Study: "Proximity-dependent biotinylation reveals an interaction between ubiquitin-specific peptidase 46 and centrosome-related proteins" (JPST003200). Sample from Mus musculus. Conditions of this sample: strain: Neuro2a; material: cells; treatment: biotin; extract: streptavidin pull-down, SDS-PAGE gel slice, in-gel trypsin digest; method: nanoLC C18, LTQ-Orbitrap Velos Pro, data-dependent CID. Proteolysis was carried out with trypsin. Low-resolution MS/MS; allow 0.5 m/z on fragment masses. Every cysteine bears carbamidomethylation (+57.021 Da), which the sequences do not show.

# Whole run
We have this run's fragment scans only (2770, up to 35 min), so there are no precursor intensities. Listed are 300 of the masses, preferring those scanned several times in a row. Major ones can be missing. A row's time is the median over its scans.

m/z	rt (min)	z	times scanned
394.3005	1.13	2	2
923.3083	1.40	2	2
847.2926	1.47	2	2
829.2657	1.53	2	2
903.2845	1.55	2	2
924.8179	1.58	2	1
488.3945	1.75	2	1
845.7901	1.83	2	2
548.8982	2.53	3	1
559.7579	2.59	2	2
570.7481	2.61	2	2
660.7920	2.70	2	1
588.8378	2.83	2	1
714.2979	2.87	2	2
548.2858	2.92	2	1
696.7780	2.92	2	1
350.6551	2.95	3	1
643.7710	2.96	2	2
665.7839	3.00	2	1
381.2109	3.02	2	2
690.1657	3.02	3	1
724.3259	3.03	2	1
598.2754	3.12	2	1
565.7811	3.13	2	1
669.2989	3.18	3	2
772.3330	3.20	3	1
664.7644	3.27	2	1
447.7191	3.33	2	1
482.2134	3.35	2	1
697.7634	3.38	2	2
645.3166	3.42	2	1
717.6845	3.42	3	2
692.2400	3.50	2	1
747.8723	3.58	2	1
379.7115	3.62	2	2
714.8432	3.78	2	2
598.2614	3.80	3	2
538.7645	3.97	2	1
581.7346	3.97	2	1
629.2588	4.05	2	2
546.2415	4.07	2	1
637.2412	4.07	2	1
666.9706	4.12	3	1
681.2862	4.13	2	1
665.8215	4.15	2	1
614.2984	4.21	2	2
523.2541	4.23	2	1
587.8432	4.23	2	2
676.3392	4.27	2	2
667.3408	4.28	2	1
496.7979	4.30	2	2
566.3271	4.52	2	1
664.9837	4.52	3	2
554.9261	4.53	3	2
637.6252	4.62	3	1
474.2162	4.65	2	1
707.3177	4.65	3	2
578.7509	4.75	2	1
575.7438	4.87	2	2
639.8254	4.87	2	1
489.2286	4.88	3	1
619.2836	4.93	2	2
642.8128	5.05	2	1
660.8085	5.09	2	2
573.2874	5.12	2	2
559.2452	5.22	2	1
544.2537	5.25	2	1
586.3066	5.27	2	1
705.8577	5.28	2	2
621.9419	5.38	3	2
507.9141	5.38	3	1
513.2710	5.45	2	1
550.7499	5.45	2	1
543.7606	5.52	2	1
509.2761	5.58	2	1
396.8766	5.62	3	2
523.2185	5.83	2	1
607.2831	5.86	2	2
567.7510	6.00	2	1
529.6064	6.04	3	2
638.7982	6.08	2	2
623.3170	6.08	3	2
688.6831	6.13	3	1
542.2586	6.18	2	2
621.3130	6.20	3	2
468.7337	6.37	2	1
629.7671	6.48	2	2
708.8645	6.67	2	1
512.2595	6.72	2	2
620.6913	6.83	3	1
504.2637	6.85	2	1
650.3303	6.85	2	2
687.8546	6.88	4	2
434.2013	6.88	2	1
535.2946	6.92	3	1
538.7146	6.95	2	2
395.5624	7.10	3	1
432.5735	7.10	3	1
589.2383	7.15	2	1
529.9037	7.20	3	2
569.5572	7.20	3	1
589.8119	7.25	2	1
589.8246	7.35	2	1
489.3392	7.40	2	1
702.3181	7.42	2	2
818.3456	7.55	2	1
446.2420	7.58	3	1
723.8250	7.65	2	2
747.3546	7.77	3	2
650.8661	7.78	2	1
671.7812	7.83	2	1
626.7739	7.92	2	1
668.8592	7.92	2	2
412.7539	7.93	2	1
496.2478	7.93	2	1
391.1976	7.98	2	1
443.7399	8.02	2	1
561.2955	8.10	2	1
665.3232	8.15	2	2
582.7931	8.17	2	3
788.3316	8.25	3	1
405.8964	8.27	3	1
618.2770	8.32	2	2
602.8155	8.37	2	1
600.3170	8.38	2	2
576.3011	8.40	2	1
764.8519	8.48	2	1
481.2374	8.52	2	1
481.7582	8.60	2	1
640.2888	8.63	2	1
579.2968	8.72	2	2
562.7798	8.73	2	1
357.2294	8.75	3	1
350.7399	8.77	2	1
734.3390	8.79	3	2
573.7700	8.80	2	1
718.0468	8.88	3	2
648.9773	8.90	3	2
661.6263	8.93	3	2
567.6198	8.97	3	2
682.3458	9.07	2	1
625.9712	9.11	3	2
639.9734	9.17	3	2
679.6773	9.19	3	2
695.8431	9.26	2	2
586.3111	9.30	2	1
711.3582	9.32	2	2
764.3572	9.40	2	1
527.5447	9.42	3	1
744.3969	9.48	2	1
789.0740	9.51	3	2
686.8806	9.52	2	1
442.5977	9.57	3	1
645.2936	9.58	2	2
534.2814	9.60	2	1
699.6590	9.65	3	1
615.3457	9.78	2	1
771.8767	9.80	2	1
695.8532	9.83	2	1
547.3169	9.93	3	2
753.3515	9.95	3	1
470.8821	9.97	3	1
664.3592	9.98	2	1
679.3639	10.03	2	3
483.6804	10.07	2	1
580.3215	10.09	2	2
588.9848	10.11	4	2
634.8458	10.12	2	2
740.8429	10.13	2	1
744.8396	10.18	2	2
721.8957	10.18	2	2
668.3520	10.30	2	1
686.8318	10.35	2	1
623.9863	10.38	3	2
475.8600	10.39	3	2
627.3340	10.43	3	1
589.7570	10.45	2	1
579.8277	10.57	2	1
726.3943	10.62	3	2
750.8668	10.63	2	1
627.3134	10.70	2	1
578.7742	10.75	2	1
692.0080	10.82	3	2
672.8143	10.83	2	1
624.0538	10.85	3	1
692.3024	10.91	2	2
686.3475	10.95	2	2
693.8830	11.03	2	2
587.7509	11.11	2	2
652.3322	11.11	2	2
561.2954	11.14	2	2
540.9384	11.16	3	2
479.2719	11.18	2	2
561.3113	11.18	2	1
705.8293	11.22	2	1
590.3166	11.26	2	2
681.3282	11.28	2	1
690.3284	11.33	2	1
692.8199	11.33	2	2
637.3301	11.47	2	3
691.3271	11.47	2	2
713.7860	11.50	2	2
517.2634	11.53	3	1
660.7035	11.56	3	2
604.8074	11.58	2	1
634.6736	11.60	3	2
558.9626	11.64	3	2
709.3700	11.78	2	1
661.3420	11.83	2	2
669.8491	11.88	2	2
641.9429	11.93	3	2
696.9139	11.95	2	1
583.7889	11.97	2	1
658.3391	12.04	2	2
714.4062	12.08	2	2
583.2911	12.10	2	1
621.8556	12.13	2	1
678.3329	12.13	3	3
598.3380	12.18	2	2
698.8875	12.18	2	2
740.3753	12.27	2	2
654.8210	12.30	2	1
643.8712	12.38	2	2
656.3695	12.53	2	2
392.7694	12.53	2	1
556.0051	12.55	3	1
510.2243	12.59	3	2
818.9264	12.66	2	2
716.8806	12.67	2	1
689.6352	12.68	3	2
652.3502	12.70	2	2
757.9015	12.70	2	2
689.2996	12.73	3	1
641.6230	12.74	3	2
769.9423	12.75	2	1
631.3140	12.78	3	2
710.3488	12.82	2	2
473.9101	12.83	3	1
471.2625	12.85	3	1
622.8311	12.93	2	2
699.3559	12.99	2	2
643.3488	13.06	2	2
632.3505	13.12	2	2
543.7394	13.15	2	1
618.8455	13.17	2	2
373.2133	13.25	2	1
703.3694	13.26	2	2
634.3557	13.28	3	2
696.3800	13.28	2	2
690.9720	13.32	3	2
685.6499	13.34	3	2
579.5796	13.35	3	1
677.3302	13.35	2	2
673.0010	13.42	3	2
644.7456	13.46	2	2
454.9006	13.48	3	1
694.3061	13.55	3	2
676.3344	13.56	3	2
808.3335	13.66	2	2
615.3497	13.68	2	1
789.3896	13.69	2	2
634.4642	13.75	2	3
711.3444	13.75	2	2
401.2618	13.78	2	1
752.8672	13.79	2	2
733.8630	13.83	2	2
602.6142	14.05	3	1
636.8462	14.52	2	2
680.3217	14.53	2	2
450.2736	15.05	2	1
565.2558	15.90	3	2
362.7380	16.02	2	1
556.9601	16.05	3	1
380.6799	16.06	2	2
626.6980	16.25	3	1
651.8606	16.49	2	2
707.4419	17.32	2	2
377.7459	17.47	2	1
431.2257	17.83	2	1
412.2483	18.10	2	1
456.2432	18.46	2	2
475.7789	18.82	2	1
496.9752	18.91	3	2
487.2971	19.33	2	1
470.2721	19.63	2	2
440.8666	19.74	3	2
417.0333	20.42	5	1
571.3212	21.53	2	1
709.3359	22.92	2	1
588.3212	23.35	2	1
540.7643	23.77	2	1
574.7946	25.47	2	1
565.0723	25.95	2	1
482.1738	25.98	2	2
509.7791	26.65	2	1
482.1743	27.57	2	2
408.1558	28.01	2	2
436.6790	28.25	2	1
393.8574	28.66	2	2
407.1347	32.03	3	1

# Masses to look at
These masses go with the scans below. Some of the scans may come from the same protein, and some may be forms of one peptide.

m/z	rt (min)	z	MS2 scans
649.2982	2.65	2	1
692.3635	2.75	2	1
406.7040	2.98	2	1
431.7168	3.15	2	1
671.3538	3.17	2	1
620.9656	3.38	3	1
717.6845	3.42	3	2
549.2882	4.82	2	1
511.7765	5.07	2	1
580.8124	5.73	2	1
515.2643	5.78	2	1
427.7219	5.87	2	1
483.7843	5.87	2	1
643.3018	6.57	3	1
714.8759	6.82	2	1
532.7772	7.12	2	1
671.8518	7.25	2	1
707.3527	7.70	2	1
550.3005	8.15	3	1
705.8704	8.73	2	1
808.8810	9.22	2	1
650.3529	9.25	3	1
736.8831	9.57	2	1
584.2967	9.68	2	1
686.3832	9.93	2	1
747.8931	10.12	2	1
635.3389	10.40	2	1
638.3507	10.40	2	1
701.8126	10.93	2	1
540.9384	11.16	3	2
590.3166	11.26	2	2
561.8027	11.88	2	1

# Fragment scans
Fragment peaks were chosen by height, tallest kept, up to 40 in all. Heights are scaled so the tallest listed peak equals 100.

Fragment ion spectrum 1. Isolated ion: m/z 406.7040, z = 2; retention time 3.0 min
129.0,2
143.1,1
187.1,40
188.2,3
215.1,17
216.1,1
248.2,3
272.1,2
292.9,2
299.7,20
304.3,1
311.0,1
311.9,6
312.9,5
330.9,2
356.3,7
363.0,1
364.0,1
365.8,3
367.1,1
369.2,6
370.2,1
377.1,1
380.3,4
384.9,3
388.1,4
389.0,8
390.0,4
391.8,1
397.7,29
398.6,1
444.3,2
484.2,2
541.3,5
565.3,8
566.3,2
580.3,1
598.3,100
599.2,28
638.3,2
Best hit: TLGGDGHR
Probability: 99%
Fragment annotation: 187.1: a2 | 215.1: b2 | 299.7: y6++ | 356.3: y7++ | 369.2: y3 | 370.2: y3 M+1 | 397.7: precursor-H2O++ | 444.3: b5 | 541.3: y5 | 598.3: y6 | 599.2: y6 M+1 | 638.3: b7

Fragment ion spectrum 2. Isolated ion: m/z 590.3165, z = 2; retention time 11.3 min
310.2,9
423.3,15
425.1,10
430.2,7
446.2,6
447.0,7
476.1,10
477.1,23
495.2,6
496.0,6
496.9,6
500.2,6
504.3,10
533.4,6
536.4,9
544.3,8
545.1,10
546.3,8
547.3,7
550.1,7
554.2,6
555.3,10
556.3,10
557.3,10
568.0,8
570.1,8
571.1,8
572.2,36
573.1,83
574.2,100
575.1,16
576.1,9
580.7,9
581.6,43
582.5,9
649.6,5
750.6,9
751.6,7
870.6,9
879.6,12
Best hit: DGQETLLLYK
Probability: 99%
Fragment annotation: 310.2: y2 | 423.3: y3 | 430.2: b4 | 504.3: y8++ | 536.4: y4 | 581.6: precursor-H2O++ | 649.6: y5 | 750.6: y6 | 870.6: b8 | 879.6: y7

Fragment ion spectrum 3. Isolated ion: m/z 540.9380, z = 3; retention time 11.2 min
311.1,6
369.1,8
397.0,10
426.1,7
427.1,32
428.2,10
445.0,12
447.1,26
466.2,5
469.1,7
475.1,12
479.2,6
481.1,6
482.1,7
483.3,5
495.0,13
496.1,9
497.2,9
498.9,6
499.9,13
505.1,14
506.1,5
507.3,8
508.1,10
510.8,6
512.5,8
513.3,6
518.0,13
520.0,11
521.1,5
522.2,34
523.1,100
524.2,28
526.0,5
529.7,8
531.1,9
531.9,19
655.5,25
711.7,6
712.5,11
Best hit: TPLPSEFSLSYSHR
Probability: 60%
Other contenders: none of these 40%
Fragment annotation: 475.1: y12+++ | 498.9: y8++ | 655.5: y11++ or b12++

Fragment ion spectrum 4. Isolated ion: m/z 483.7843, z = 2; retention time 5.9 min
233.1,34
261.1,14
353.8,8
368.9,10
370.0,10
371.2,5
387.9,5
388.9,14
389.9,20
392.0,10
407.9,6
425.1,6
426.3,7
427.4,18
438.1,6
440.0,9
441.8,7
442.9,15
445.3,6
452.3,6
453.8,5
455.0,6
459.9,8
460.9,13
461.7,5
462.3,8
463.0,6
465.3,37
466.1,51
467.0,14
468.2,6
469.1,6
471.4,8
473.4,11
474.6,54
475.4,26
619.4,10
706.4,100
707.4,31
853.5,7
Best hit: LFSSSGLKK
Probability: 99%
Fragment annotation: 233.1: a2 | 261.1: b2 | 353.8: y7++ | 427.4: y8++ or y4-H2O | 445.3: y4 | 474.6: precursor-H2O++ | 619.4: y6 | 706.4: y7 | 707.4: y7 M+1 | 853.5: y8

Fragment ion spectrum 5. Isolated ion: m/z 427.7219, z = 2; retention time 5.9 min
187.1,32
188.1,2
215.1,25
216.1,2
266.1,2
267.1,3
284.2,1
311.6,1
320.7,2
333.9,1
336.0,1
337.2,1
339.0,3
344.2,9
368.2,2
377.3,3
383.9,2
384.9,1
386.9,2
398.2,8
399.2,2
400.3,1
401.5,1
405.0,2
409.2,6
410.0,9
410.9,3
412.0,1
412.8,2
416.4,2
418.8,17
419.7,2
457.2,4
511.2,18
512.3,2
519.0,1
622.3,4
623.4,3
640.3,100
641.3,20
Best hit: TLELNQH
Probability: 99%
Fragment annotation: 187.1: a2 | 215.1: b2 | 267.1: y2-NH3 | 344.2: b3 | 368.2: y6-H2O++ | 377.3: y6++ | 398.2: y3 | 399.2: y3 M+1 | 418.8: precursor-H2O++ | 457.2: b4 | 511.2: y4 | 512.3: y4 M+1 | 622.3: y5-H2O | 640.3: y5 | 641.3: y5 M+1

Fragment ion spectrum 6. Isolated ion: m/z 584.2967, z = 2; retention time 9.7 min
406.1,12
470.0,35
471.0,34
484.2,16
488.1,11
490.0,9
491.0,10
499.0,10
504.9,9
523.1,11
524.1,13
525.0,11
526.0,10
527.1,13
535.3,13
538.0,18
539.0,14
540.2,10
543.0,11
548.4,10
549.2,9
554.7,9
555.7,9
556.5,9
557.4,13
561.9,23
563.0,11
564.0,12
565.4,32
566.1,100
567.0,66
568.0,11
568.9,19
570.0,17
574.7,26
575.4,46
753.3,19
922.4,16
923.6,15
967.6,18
Best hit: TVTISMVTCR
Probability: 90%
Fragment annotation: 484.2: b5-H2O or y8++ | 535.3: y4 | 575.4: precursor-H2O++ | 753.3: y6 | 967.6: y8

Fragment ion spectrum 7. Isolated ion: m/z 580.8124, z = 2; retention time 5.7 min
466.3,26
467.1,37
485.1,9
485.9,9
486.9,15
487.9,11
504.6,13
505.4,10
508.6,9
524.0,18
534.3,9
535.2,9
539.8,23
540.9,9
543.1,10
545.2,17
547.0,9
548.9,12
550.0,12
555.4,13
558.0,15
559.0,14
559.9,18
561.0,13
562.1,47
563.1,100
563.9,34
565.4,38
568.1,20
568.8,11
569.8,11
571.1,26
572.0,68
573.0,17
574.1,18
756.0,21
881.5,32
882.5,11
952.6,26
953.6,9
Best hit: HAAPNDAVIPR
Probability: 90%
Fragment annotation: 466.3: y4-H2O | 555.4: y5 | 572.0: precursor-H2O++ | 881.5: y8 | 882.5: y8 M+1 | 952.6: y9 | 953.6: y9 M+1

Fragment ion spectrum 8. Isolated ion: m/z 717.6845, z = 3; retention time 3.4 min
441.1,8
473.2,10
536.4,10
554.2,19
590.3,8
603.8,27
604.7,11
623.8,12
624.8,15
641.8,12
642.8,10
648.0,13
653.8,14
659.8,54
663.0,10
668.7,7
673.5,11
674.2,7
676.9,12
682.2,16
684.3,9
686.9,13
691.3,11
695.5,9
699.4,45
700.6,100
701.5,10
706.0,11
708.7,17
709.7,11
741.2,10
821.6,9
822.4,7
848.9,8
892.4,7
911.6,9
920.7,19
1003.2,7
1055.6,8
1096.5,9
Best hit: SSHGSSKPQEAPHSVTAASASK
Probability: 65%
Other contenders: none of these 35%
Fragment annotation: 659.8: y20+++ | 700.6: b14-H2O++ | 741.2: y15++ | 821.6: y9 | 848.9: y17++ | 892.4: y18++ | 920.7: y19++ | 1003.2: b21++ | 1055.6: y11 | 1096.5: b11

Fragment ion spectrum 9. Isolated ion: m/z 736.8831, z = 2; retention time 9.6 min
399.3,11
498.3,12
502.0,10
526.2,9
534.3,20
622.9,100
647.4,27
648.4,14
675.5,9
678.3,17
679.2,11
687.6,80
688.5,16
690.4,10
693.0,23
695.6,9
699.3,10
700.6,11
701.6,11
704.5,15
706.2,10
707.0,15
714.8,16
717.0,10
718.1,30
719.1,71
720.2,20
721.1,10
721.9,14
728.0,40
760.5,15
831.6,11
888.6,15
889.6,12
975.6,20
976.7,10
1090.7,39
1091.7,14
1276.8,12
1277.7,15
Best hit: VPSVDSGAIITEER
Probability: 99%
Fragment annotation: 498.3: b5 | 534.3: y4 | 647.4: y5 | 648.4: y5 M+1 | 687.6: y13++ | 728.0: precursor-H2O++ | 760.5: y6 | 831.6: y7 | 888.6: y8 | 975.6: y9 | 976.7: y9 M+1 | 1090.7: y10 | 1091.7: y10 M+1 | 1276.8: y12

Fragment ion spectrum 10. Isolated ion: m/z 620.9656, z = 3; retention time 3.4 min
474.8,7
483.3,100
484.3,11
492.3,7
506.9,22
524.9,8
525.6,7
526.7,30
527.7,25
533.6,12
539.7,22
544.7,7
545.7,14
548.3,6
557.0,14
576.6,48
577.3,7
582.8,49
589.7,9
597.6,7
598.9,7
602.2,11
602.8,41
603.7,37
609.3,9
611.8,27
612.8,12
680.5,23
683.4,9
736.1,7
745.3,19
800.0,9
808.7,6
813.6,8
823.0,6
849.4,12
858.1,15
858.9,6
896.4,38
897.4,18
Best hit: DEKEHAADGPQHQSLAK
Probability: 99%
Fragment annotation: 483.3: y9++ | 576.6: y11++ | 582.8: y16+++ | 589.7: b11++ | 611.8: y12++ | 680.5: y13++ | 683.4: y6 | 745.3: y14++ | 858.1: b16++ | 896.4: b8 | 897.4: b8 M+1

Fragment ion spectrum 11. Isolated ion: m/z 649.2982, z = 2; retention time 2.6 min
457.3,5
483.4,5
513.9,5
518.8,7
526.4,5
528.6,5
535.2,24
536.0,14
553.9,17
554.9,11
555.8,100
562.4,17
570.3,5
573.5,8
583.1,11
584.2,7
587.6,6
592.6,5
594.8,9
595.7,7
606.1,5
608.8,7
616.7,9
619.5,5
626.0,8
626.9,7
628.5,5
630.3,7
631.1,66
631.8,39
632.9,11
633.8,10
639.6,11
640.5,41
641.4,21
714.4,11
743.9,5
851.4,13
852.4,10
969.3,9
Best hit: SSSGQHQEQPGR
Probability: 99%
Fragment annotation: 457.3: y4 | 518.8: y9++ | 562.4: y10++ or b11++ | 640.5: precursor-H2O++ | 714.4: y6 | 851.4: y7 | 969.3: b9

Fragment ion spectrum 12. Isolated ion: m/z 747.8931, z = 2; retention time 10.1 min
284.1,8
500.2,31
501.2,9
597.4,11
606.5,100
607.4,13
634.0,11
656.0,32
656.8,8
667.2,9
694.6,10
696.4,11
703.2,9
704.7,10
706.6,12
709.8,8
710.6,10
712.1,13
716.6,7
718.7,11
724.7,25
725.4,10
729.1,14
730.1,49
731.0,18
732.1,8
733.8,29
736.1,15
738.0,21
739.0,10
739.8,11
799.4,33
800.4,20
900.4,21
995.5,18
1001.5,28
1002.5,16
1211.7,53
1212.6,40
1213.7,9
Best hit: SPVPITTPSDPIDR
Probability: 99%
Fragment annotation: 284.1: b3 | 500.2: y4 | 501.2: y4 M+1 | 597.4: y11-H2O++ or y5-H2O | 606.5: y11++ | 656.0: y12++ | 696.4: b7 | 799.4: y7 | 800.4: y7 M+1 | 900.4: y8 | 995.5: b10 | 1001.5: y9 | 1002.5: y9 M+1 | 1211.7: y11 | 1212.6: y11 M+1

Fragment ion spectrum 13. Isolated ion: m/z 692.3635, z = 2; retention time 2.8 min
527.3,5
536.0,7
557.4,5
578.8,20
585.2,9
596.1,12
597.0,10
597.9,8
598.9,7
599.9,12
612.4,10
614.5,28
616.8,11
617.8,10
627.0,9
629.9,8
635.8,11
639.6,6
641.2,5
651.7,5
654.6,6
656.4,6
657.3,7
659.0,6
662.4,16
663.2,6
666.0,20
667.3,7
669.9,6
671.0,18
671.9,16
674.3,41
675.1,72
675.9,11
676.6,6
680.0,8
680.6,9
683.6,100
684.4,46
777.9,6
Best hit: REEGNDRPVRR
Probability: 90%
Fragment annotation: 527.3: y4 | 614.5: y10++

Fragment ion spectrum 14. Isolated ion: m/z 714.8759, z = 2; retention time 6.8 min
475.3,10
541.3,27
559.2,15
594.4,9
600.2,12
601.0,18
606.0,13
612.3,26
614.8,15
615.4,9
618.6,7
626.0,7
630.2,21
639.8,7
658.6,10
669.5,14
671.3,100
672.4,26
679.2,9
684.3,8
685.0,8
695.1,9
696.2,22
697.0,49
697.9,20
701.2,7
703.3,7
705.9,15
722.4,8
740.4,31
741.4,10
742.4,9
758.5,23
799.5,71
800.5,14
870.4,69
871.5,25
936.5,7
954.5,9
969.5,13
Best hit: AETGTVAGAPVSVNR
Probability: 99%
Fragment annotation: 475.3: y4 | 541.3: b6-H2O | 559.2: b6 | 612.3: b7-H2O | 630.2: b7 | 671.3: y6 | 672.4: y6 M+1 | 705.9: precursor-H2O++ | 740.4: b9-H2O | 741.4: b9-H2O M+1 | 758.5: b9 | 799.5: y8 | 800.5: y8 M+1 | 870.4: y9 | 871.5: y9 M+1 | 936.5: b11-H2O | 954.5: b11 | 969.5: y10

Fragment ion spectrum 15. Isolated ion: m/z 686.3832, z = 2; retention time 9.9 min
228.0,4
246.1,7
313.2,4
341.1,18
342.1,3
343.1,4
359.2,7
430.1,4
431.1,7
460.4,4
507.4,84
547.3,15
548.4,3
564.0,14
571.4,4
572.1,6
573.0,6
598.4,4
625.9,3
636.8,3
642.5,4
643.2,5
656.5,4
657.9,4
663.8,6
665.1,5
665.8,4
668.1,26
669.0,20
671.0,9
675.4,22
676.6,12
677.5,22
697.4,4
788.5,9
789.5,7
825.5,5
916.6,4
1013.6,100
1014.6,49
Best hit: TGSLPQIQSTALR
Probability: 99%
Fragment annotation: 246.1: b3 | 460.4: y4 | 507.4: y9++ | 547.3: y5 | 548.4: y5 M+1 | 564.0: y10++ | 675.4: y6 | 676.6: y6 M+1 | 677.5: precursor-H2O++ | 697.4: b7 | 788.5: y7 | 825.5: b8 | 916.6: y8 | 1013.6: y9 | 1014.6: y9 M+1

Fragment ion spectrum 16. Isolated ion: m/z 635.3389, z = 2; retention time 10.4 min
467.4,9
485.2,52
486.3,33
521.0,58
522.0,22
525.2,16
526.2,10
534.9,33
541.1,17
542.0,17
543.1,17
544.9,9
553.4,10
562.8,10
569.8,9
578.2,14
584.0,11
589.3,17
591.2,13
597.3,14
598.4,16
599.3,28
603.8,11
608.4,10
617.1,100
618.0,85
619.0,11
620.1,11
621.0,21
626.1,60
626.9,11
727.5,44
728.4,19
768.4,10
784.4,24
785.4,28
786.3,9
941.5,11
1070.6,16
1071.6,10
Best hit: unknown

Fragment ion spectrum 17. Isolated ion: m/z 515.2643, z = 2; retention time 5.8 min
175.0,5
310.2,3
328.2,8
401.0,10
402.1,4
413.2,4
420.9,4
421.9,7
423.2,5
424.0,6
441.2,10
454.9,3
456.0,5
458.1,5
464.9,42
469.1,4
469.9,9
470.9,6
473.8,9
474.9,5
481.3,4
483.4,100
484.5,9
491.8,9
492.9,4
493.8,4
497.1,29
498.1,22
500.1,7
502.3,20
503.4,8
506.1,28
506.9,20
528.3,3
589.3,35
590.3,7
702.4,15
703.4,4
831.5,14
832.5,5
Best hit: TPELSPTER
Probability: 99%
Fragment annotation: 175.0: y1 | 310.2: b3-H2O | 328.2: b3 | 413.2: a4 | 441.2: b4 | 464.9: y8++ | 502.3: y4 | 503.4: y4 M+1 | 506.1: precursor-H2O++ | 528.3: b5 | 589.3: y5 | 590.3: y5 M+1 | 702.4: y6 | 703.4: y6 M+1 | 831.5: y7 | 832.5: y7 M+1

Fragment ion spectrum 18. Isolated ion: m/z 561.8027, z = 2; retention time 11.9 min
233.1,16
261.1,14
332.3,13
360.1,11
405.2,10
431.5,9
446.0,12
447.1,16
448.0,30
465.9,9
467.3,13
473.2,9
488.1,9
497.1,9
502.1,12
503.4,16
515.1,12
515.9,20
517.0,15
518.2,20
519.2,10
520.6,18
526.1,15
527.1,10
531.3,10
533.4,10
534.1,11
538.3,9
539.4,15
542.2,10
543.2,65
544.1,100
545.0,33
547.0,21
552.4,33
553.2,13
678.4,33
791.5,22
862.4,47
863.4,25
Best hit: FLALCISNGK
Probability: 99%
Fragment annotation: 233.1: a2 | 261.1: b2 | 332.3: b3 | 405.2: y4 | 518.2: y5 | 552.4: precursor-H2O++ | 678.4: y6 | 791.5: y7 | 862.4: y8 | 863.4: y8 M+1

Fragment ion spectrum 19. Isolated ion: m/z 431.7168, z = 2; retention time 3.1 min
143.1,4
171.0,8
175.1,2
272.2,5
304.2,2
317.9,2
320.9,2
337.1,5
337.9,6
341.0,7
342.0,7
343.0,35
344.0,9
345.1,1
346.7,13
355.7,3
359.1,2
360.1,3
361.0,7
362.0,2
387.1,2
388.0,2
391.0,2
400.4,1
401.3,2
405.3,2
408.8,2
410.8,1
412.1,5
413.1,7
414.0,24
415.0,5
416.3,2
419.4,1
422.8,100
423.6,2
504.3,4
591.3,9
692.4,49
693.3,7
Best hit: AVTSAEER
Probability: 98%
Fragment annotation: 143.1: a2 | 171.0: b2 | 175.1: y1 | 272.2: b3 | 304.2: y2 | 346.7: y6++ | 359.1: b4 | 422.8: precursor-H2O++ | 504.3: y4 | 591.3: y5 | 692.4: y6 | 693.3: y6 M+1

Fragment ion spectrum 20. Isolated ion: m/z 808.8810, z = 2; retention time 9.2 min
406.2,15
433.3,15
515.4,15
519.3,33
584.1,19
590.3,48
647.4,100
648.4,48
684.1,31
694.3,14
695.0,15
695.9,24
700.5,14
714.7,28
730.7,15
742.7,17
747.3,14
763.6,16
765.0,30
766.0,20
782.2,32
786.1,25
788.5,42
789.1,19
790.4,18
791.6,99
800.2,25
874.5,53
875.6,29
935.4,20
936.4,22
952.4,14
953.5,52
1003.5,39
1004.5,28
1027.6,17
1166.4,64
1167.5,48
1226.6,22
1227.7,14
Best hit: YSSLYENLGAQSER
Probability: 99%
Fragment annotation: 433.3: b4-H2O | 519.3: y4 | 590.3: y5 | 647.4: y6 | 648.4: y6 M+1 | 684.1: y12++ | 800.2: precursor-H2O++ | 874.5: y8 | 875.6: y8 M+1 | 953.5: b8-NH3 | 1003.5: y9 | 1004.5: y9 M+1 | 1027.6: b9 | 1166.4: y10 | 1167.5: y10 M+1 | 1226.6: b11 | 1227.7: b11 M+1

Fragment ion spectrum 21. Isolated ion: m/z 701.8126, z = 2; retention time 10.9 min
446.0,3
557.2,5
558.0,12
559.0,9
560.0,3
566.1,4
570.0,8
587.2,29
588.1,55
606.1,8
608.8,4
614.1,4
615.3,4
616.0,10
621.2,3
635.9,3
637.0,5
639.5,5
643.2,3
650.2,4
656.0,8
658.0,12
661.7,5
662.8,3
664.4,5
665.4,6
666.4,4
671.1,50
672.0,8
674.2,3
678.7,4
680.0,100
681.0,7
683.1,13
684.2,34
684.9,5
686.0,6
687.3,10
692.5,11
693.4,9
Best hit: RDTDAGEGAEEPR
Probability: 90%
Fragment annotation: 616.0: b6 | 658.0: y6 | 692.5: precursor-H2O++

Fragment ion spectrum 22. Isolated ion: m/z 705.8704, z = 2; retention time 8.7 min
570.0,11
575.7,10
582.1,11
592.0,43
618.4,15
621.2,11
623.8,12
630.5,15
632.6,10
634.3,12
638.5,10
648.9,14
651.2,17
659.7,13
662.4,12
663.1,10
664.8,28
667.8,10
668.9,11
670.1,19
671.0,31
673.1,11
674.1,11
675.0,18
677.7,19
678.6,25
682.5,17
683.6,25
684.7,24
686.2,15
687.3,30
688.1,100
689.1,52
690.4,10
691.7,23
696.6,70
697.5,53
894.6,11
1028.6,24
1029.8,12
Best hit: HGSTPVTILADGSR
Probability: 60%
Other contenders: none of these 40%
Fragment annotation: 618.4: y6 | 696.6: precursor-H2O++ | 1028.6: y10 | 1029.8: y10 M+1

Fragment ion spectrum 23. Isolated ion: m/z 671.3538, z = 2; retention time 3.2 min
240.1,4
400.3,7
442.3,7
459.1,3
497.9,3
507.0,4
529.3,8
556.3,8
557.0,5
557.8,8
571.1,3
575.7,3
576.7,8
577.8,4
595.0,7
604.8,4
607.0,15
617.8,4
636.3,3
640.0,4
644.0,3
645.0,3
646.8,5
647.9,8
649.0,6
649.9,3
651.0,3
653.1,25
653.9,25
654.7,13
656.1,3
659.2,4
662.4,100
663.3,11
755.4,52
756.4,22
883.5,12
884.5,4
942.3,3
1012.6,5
Best hit: ETVEKPEEKPR
Probability: 99%
Fragment annotation: 400.3: y3 | 459.1: b4 | 507.0: y8++ | 529.3: y4 | 556.3: y9++ | 607.0: y10++ | 662.4: precursor-H2O++ | 755.4: y6 | 756.4: y6 M+1 | 883.5: y7 | 884.5: y7 M+1 | 942.3: b8 | 1012.6: y8

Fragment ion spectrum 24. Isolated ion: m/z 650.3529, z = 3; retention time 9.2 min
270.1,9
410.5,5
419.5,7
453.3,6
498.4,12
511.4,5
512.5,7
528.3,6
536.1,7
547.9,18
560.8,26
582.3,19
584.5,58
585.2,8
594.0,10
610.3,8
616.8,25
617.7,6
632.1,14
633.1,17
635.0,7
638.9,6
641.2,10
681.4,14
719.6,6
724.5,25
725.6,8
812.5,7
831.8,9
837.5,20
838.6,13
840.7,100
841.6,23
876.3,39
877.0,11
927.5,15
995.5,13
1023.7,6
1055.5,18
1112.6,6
Best hit: TPAPVQSSSASVLNVNHIK
Probability: 99%
Fragment annotation: 270.1: b3 | 498.4: b11-H2O++ | 511.4: y4 | 512.5: y9++ | 528.3: y15+++ | 547.9: y10++ or b12-H2O++ | 560.8: y16+++ | 582.3: y11-H2O++ | 584.5: y17+++ | 610.3: y5 | 616.8: y18+++ | 635.0: y12++ | 681.4: b7 | 724.5: y6 | 725.6: y6 M+1 | 837.5: y7 | 838.6: y7 M+1 | 840.7: y16++ | 876.3: y17++ | 995.5: b11-H2O | 1023.7: y9 | 1112.6: b12

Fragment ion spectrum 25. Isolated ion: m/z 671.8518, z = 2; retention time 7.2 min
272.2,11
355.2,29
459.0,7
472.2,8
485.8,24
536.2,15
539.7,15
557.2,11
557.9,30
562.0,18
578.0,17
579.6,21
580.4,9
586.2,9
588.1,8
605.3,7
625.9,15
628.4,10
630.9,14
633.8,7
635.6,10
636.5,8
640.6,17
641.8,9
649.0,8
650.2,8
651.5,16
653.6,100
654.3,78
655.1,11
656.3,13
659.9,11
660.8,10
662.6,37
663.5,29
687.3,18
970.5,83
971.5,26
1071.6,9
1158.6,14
Best hit: ALSTPSVSQAEPR
Probability: 99%
Fragment annotation: 272.2: y2 or b3 | 355.2: b4-H2O | 472.2: y4 | 485.8: y9++ | 536.2: y10++ | 557.2: b6 | 656.3: b7 | 662.6: precursor-H2O++ | 687.3: y6 | 970.5: y9 | 971.5: y9 M+1 | 1071.6: y10 or b11 | 1158.6: y11

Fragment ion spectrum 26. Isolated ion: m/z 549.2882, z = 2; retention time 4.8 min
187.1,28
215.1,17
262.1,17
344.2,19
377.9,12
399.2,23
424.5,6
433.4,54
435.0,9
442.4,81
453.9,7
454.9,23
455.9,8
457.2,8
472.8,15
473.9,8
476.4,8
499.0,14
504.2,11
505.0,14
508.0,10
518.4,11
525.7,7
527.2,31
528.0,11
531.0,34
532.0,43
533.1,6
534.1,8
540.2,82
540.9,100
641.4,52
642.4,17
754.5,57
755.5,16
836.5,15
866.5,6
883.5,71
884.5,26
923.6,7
Against scan 5, this peptide measures about 243.13 Da heavier. The peaks in common include scan 5's b2, b3 and b4. Moved by the same mass, divided by the ion's charge: scan 5's y3 to 641.4 (y5 here), y4 to 754.5 (y6 here), y5 to 883.5 (y7 here), y6++ to 499.0 (y8++ here).
Best hit: TLELNQHSR
Probability: 99%
Fragment annotation: 187.1: a2 | 215.1: b2 | 262.1: y2 | 344.2: b3 | 377.9: y6++ | 399.2: y3 | 442.4: y7++ | 457.2: b4 | 499.0: y8++ | 527.2: y4 | 528.0: y4 M+1 | 540.2: precursor-H2O++ | 641.4: y5 | 642.4: y5 M+1 | 754.5: y6 | 755.5: y6 M+1 | 836.5: b7 | 866.5: y7-NH3 | 883.5: y7 | 884.5: y7 M+1 | 923.6: b8

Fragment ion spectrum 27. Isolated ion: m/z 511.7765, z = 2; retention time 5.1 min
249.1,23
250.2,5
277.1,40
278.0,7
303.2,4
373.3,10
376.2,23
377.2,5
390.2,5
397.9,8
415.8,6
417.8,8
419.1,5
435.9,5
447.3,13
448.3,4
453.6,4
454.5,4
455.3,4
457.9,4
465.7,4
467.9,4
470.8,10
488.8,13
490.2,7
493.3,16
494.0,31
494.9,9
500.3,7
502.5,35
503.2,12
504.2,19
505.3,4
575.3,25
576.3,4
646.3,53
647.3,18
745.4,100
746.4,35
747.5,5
Best hit: IYVAANSGAR at M+1
Probability: 90%
Other contenders: YGGLKMPTR 5%
Different peptides fit this precursor.
Fragment annotation under the best match: 249.1: a2 | 277.1: b2 | 303.2: y3 | 373.3: y8++ | 376.2: b3 | 377.2: b3 M+1 | 390.2: y4 | 447.3: b4 | 448.3: b4 M+1 | 500.3: b5-H2O | 502.5: precursor-H2O++ | 504.2: y5 | 505.3: y5 M+1 | 575.3: y6 | 576.3: y6 M+1 | 646.3: y7 | 647.3: y7 M+1 | 745.4: y8 | 746.4: y8 M+1

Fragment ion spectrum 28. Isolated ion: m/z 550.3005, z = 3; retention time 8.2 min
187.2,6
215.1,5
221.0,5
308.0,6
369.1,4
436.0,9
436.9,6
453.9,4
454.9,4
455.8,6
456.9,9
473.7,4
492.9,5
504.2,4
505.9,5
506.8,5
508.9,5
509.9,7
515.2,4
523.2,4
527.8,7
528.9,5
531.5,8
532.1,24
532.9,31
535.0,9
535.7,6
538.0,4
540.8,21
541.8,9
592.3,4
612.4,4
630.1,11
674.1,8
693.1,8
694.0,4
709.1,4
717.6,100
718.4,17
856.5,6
Best hit: unassigned

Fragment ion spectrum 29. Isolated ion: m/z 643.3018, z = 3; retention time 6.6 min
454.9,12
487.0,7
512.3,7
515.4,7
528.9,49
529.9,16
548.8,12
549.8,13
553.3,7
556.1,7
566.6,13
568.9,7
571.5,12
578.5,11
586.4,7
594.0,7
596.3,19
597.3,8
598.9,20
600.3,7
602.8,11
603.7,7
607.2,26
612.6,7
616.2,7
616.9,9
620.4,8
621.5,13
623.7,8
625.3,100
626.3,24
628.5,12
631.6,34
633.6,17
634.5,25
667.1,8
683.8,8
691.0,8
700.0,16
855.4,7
Best hit: LSETVNEGTSNSLSTCTK
Probability: 60%
Other contenders: none of these 40%
Fragment annotation: 512.3: b5-H2O | 549.8: y10++ | 566.6: b11++ | 578.5: y11++ | 596.3: y5 | 597.3: y5 M+1 | 667.1: b13++ | 700.0: y13++

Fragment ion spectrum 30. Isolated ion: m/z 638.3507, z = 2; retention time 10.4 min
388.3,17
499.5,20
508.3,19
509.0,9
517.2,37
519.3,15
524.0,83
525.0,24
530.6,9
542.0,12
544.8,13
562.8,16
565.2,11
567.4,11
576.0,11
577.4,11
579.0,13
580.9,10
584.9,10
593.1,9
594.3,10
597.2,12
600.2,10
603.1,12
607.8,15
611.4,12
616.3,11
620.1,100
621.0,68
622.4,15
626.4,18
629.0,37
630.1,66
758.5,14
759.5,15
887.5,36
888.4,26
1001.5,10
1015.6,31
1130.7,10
Best hit: FLQEQLELQK
Probability: 99%
Fragment annotation: 388.3: y3 | 508.3: y8++ | 517.2: y4 | 629.0: precursor-H2O++ | 758.5: y6 | 759.5: b6 | 887.5: y7 | 1001.5: b8 | 1015.6: y8

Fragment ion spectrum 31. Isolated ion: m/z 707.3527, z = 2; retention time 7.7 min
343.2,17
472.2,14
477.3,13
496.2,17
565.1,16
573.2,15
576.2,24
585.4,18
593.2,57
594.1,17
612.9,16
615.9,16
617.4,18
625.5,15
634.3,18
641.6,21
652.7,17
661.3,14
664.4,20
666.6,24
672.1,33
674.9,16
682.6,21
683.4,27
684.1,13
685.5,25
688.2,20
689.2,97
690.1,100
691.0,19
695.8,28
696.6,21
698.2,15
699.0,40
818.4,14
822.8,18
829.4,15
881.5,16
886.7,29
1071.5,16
Best hit: AADTANGVELEAPR
Probability: 90%
Fragment annotation: 343.2: y3 | 472.2: y4 | 585.4: y5 | 672.1: y13++ | 683.4: b8-NH3 | 698.2: precursor-H2O++ | 829.4: b9 | 1071.5: b11

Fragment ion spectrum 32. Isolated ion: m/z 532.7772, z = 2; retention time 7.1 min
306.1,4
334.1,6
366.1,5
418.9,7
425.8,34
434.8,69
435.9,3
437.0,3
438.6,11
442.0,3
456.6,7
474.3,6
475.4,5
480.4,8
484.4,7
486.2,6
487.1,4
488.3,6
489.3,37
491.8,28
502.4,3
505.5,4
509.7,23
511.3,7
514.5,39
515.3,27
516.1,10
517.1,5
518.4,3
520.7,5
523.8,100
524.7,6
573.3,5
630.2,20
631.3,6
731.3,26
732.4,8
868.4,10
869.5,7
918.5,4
Best hit: PVHTGPNSQK
Probability: 99%
Fragment annotation: 306.1: a3 | 334.1: b3 | 366.1: y7++ | 425.8: y8-H2O++ | 434.8: y8++ | 523.8: precursor-H2O++ | 573.3: y5 | 630.2: y6 | 631.3: y6 M+1 | 731.3: y7 | 732.4: y7 M+1 | 868.4: y8 | 869.5: y8 M+1 | 918.5: b9

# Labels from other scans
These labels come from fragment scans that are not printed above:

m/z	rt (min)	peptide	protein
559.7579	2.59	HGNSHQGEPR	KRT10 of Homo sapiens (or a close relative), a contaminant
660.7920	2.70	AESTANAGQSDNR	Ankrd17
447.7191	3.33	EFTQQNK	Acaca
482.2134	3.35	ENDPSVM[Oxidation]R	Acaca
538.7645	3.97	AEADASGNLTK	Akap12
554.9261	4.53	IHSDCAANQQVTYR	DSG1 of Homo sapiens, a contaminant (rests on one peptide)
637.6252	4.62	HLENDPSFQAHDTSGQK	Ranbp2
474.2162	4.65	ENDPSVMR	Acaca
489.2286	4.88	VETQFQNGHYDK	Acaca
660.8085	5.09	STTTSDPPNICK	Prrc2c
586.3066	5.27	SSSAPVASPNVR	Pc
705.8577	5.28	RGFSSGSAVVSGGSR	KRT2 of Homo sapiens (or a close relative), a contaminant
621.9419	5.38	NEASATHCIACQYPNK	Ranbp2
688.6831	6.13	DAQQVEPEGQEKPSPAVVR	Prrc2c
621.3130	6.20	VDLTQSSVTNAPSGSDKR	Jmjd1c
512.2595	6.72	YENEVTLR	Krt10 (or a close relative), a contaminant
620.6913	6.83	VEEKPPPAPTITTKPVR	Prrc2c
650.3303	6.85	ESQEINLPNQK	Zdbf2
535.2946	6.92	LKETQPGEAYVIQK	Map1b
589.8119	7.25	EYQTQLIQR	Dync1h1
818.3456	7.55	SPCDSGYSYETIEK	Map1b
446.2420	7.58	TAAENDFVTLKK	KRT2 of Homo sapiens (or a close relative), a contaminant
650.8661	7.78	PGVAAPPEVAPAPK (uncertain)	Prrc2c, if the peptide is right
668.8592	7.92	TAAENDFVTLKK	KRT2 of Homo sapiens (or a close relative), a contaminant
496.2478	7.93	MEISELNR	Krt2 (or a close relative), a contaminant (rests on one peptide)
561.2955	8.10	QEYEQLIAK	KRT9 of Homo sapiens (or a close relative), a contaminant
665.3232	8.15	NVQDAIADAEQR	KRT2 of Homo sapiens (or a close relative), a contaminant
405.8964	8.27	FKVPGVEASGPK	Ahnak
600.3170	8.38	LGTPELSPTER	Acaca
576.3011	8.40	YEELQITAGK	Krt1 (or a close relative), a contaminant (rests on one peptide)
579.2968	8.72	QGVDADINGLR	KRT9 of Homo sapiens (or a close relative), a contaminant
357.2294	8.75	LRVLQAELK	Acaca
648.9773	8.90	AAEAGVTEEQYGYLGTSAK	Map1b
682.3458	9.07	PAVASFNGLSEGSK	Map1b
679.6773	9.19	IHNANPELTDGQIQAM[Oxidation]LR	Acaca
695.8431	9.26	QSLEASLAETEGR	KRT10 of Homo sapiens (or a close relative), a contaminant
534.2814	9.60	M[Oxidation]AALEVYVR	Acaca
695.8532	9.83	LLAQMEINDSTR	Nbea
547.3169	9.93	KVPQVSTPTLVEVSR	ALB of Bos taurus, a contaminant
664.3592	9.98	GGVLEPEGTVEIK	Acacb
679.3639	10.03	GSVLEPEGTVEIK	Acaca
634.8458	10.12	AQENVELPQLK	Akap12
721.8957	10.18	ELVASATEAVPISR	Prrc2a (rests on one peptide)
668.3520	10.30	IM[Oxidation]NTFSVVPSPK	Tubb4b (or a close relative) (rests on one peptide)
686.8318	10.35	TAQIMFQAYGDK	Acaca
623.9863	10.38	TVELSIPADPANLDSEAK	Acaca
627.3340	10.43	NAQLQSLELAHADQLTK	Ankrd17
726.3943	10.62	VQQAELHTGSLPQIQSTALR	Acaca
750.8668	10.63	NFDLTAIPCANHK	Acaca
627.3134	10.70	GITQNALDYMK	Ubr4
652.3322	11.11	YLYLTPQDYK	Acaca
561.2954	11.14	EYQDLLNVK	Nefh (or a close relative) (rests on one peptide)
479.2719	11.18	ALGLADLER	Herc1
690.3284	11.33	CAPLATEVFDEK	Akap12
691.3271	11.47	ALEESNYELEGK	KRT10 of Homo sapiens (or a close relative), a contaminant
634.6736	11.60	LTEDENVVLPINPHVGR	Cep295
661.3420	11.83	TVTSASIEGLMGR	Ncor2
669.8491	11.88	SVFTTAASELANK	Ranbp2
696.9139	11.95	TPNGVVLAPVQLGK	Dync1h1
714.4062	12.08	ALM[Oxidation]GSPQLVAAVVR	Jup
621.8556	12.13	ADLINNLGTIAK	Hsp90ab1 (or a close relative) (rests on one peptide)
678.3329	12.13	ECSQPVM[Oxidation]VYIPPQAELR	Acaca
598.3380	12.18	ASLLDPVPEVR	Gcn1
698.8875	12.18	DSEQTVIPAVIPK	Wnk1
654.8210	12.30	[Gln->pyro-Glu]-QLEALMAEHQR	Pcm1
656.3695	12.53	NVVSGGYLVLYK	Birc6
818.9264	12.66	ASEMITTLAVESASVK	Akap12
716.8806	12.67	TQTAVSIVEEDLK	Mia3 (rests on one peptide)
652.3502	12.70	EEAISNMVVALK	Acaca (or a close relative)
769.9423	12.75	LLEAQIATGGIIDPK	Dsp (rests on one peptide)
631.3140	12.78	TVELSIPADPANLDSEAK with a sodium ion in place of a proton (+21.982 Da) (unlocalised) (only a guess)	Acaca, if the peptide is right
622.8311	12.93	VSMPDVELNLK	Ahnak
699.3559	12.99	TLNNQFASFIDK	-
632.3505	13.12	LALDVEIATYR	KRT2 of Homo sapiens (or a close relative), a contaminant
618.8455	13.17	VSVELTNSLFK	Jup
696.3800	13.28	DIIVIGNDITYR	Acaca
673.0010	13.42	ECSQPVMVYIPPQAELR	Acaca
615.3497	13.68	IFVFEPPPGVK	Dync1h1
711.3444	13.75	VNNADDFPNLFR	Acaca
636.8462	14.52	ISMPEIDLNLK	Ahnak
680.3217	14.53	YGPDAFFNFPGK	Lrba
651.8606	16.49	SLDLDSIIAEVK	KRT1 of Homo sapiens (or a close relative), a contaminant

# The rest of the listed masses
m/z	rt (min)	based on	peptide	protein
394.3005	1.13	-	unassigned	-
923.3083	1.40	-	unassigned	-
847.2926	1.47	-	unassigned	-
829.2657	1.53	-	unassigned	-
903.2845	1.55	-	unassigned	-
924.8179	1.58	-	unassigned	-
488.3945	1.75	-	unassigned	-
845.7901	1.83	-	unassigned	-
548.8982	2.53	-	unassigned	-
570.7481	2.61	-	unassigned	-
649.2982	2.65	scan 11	SSSGQHQEQPGR	Prrc2b
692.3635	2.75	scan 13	REEGNDRPVRR	Prrc2c
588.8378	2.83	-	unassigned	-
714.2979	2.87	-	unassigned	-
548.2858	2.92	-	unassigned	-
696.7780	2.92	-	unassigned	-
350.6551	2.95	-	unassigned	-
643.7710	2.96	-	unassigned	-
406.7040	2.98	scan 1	TLGGDGHR	Akap12
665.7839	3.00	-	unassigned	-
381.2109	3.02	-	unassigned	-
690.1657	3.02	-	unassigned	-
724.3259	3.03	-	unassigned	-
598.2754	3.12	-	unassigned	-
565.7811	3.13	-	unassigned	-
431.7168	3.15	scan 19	AVTSAEER	Akap12
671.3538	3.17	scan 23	ETVEKPEEKPR	Prrc2c
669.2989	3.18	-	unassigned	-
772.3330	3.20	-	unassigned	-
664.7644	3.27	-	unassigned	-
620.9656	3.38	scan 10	DEKEHAADGPQHQSLAK	Akap12
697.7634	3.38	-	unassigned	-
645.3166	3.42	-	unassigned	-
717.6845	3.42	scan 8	SSHGSSKPQEAPHSVTAASASK (uncertain)	Nbea, if the peptide is right
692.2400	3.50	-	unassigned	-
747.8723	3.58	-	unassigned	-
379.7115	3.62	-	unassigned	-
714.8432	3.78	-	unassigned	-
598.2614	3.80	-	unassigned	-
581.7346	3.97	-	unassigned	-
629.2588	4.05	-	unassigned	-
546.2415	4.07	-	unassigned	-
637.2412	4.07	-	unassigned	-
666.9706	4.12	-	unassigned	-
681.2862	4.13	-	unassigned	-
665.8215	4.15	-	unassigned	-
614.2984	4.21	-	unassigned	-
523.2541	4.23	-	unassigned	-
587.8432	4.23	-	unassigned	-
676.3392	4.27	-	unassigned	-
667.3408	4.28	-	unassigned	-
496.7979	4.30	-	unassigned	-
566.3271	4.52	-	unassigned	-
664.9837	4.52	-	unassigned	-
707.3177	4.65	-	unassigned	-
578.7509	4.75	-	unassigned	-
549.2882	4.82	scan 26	TLELNQHSR	Acaca
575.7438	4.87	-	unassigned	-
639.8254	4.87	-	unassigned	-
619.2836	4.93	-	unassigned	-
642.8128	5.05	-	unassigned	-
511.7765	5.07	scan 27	IYVAANSGAR at M+1	Acaca
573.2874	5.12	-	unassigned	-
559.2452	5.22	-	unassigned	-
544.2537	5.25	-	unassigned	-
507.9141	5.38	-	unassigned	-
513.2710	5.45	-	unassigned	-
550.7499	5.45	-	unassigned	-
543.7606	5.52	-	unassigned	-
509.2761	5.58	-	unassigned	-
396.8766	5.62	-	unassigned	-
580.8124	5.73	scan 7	HAAPNDAVIPR	Cep295
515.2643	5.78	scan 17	TPELSPTER	Acaca
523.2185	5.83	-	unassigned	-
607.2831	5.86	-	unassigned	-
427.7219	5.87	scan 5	TLELNQH	Acaca
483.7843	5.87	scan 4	LFSSSGLKK	Akap12
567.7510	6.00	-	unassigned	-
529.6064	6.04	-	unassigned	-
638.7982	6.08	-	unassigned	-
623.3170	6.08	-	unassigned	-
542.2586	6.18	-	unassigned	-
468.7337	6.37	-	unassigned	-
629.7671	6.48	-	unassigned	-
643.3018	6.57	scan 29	LSETVNEGTSNSLSTCTK (uncertain)	Ankrd17, if the peptide is right
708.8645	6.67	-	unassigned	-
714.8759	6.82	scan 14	AETGTVAGAPVSVNR	Crybg3
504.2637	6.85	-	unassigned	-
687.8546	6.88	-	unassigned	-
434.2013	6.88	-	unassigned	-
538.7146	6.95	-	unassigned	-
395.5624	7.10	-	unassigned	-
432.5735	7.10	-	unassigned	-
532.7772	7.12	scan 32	PVHTGPNSQK	Akap12
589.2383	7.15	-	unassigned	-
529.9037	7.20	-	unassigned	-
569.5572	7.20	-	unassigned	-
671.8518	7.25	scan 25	ALSTPSVSQAEPR	Crybg3
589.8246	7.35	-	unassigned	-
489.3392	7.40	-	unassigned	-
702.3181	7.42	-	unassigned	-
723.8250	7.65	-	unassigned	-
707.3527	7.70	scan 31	AADTANGVELEAPR	Prrc2b
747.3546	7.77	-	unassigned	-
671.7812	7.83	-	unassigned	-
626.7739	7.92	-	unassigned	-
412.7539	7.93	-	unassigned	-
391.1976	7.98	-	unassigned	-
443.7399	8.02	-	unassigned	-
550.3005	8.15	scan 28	unassigned	-
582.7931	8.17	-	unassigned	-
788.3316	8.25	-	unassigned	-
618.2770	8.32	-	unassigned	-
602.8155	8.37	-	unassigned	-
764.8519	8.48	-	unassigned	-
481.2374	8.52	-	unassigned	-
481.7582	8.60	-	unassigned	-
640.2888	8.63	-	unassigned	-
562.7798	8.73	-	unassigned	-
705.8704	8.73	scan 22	HGSTPVTILADGSR (uncertain)	Alms1, if the peptide is right
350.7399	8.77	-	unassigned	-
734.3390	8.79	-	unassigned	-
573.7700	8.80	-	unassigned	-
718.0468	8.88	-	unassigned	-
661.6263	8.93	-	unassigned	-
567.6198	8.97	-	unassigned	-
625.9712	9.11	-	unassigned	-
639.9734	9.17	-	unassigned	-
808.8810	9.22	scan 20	YSSLYENLGAQSER	Alms1
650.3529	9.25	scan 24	TPAPVQSSSASVLNVNHIK	Ankrd17
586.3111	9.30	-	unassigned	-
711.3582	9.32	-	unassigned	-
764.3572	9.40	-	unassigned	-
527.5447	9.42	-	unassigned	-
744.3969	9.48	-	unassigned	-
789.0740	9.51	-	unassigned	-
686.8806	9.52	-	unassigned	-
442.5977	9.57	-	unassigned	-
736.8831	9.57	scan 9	VPSVDSGAIITEER	Cep295
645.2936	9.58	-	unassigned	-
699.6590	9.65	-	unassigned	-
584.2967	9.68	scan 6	TVTISMVTCR	Acacb
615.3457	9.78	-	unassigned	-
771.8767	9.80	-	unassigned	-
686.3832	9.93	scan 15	TGSLPQIQSTALR	Acaca
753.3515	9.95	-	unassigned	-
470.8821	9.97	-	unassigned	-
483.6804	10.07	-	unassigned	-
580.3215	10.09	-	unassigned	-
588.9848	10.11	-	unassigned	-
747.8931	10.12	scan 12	SPVPITTPSDPIDR	Acacb
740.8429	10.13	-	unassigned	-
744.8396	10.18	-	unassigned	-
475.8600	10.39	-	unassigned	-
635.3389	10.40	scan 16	unassigned	-
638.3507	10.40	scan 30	FLQEQLELQK	Cep295
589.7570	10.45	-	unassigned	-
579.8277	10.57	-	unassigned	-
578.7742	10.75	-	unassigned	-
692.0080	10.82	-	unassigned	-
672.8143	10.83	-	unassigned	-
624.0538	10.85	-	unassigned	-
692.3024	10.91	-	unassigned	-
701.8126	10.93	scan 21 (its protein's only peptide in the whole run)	RDTDAGEGAEEPR	Nfkb2 (rests on one peptide)
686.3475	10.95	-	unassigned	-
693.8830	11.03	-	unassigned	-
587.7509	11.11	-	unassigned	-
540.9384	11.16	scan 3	TPLPSEFSLSYSHR (uncertain)	Alms1, if the peptide is right
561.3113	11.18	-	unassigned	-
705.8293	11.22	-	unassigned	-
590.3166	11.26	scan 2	DGQETLLLYK	Cep295
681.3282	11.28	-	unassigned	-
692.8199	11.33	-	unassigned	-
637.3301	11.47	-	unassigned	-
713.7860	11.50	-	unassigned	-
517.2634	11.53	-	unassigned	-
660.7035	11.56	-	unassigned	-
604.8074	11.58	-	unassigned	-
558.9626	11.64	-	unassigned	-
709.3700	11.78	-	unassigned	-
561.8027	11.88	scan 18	FLALCISNGK	Birc6
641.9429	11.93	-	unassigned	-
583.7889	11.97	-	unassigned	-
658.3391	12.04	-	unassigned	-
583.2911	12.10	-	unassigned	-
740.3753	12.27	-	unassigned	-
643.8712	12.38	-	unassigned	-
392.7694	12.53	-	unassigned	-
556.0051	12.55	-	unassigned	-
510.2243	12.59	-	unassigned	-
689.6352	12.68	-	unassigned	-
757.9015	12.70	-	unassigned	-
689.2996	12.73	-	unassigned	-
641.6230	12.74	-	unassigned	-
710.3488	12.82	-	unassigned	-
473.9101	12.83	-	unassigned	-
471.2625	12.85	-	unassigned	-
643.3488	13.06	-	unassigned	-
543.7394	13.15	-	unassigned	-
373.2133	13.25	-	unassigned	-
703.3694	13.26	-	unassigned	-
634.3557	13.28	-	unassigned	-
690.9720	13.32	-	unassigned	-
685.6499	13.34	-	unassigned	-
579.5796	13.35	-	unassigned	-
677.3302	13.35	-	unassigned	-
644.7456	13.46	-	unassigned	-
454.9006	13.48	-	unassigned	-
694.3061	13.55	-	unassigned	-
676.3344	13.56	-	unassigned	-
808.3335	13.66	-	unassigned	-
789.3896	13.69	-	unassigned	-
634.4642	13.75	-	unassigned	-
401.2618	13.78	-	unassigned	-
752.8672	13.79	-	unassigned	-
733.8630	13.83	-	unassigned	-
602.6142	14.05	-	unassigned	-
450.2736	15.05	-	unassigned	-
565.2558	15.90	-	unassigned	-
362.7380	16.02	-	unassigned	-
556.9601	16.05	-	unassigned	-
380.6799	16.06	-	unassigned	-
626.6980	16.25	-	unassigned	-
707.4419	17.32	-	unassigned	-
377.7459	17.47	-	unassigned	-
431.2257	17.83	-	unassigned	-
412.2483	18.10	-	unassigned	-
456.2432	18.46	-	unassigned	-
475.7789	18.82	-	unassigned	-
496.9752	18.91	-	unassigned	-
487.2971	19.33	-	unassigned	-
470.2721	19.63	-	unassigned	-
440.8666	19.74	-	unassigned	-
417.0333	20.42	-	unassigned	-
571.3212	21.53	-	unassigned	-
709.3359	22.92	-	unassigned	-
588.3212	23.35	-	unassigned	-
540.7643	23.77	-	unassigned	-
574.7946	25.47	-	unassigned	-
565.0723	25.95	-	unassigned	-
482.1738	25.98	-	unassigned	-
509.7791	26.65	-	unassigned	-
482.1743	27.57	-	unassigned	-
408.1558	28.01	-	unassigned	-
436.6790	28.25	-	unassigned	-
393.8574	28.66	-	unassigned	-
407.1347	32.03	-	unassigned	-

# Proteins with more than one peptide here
- Scans 1, 4, 10, 19 and 32: 5 peptides of A-kinase anchor protein 12 (Akap12, Q9WTQ5). These scans cover residues 503-511, 692-699, 882-889, 1255-1264 and 1616-1632 of its 1684 residues.
- Scans 2, 7, 9 and 30: 4 peptides of Centrosomal protein of 295 kDa (Cep295, Q8BQ48). These scans cover residues 404-417, 818-827, 1038-1047 and 1614-1624 of its 2412 residues.
- Scans 5, 15, 17, 26 and 27: 5 peptides of Acetyl-CoA carboxylase 1 (Acaca, Q5SWU9). These scans cover residues 10-18, 832-844, 1713-1722 and 2152-2160 of its 2345 residues.
- Scans 6 and 12: 2 peptides of Acetyl-CoA carboxylase 2 (Acacb, E9Q4Z2). These scans cover residues 1915-1924 and 2009-2022 of its 2448 residues.
- Scans 11 and 31: 2 peptides of Proline-rich coiled-coil 2B (Prrc2b, F8WHT3). These scans cover residues 896-909 and 941-952 of its 2230 residues.
- Scans 13 and 23: 2 peptides of Protein PRRC2C (Prrc2c, Q3TLH4). These scans cover residues 933-943 and 977-987 of its 2846 residues.
- Scans 14 and 25: 2 peptides of Beta-gamma crystallin domain containing 3 (Crybg3, A0A338P6N4). These scans cover residues 823-835 and 1135-1149 of its 2952 residues.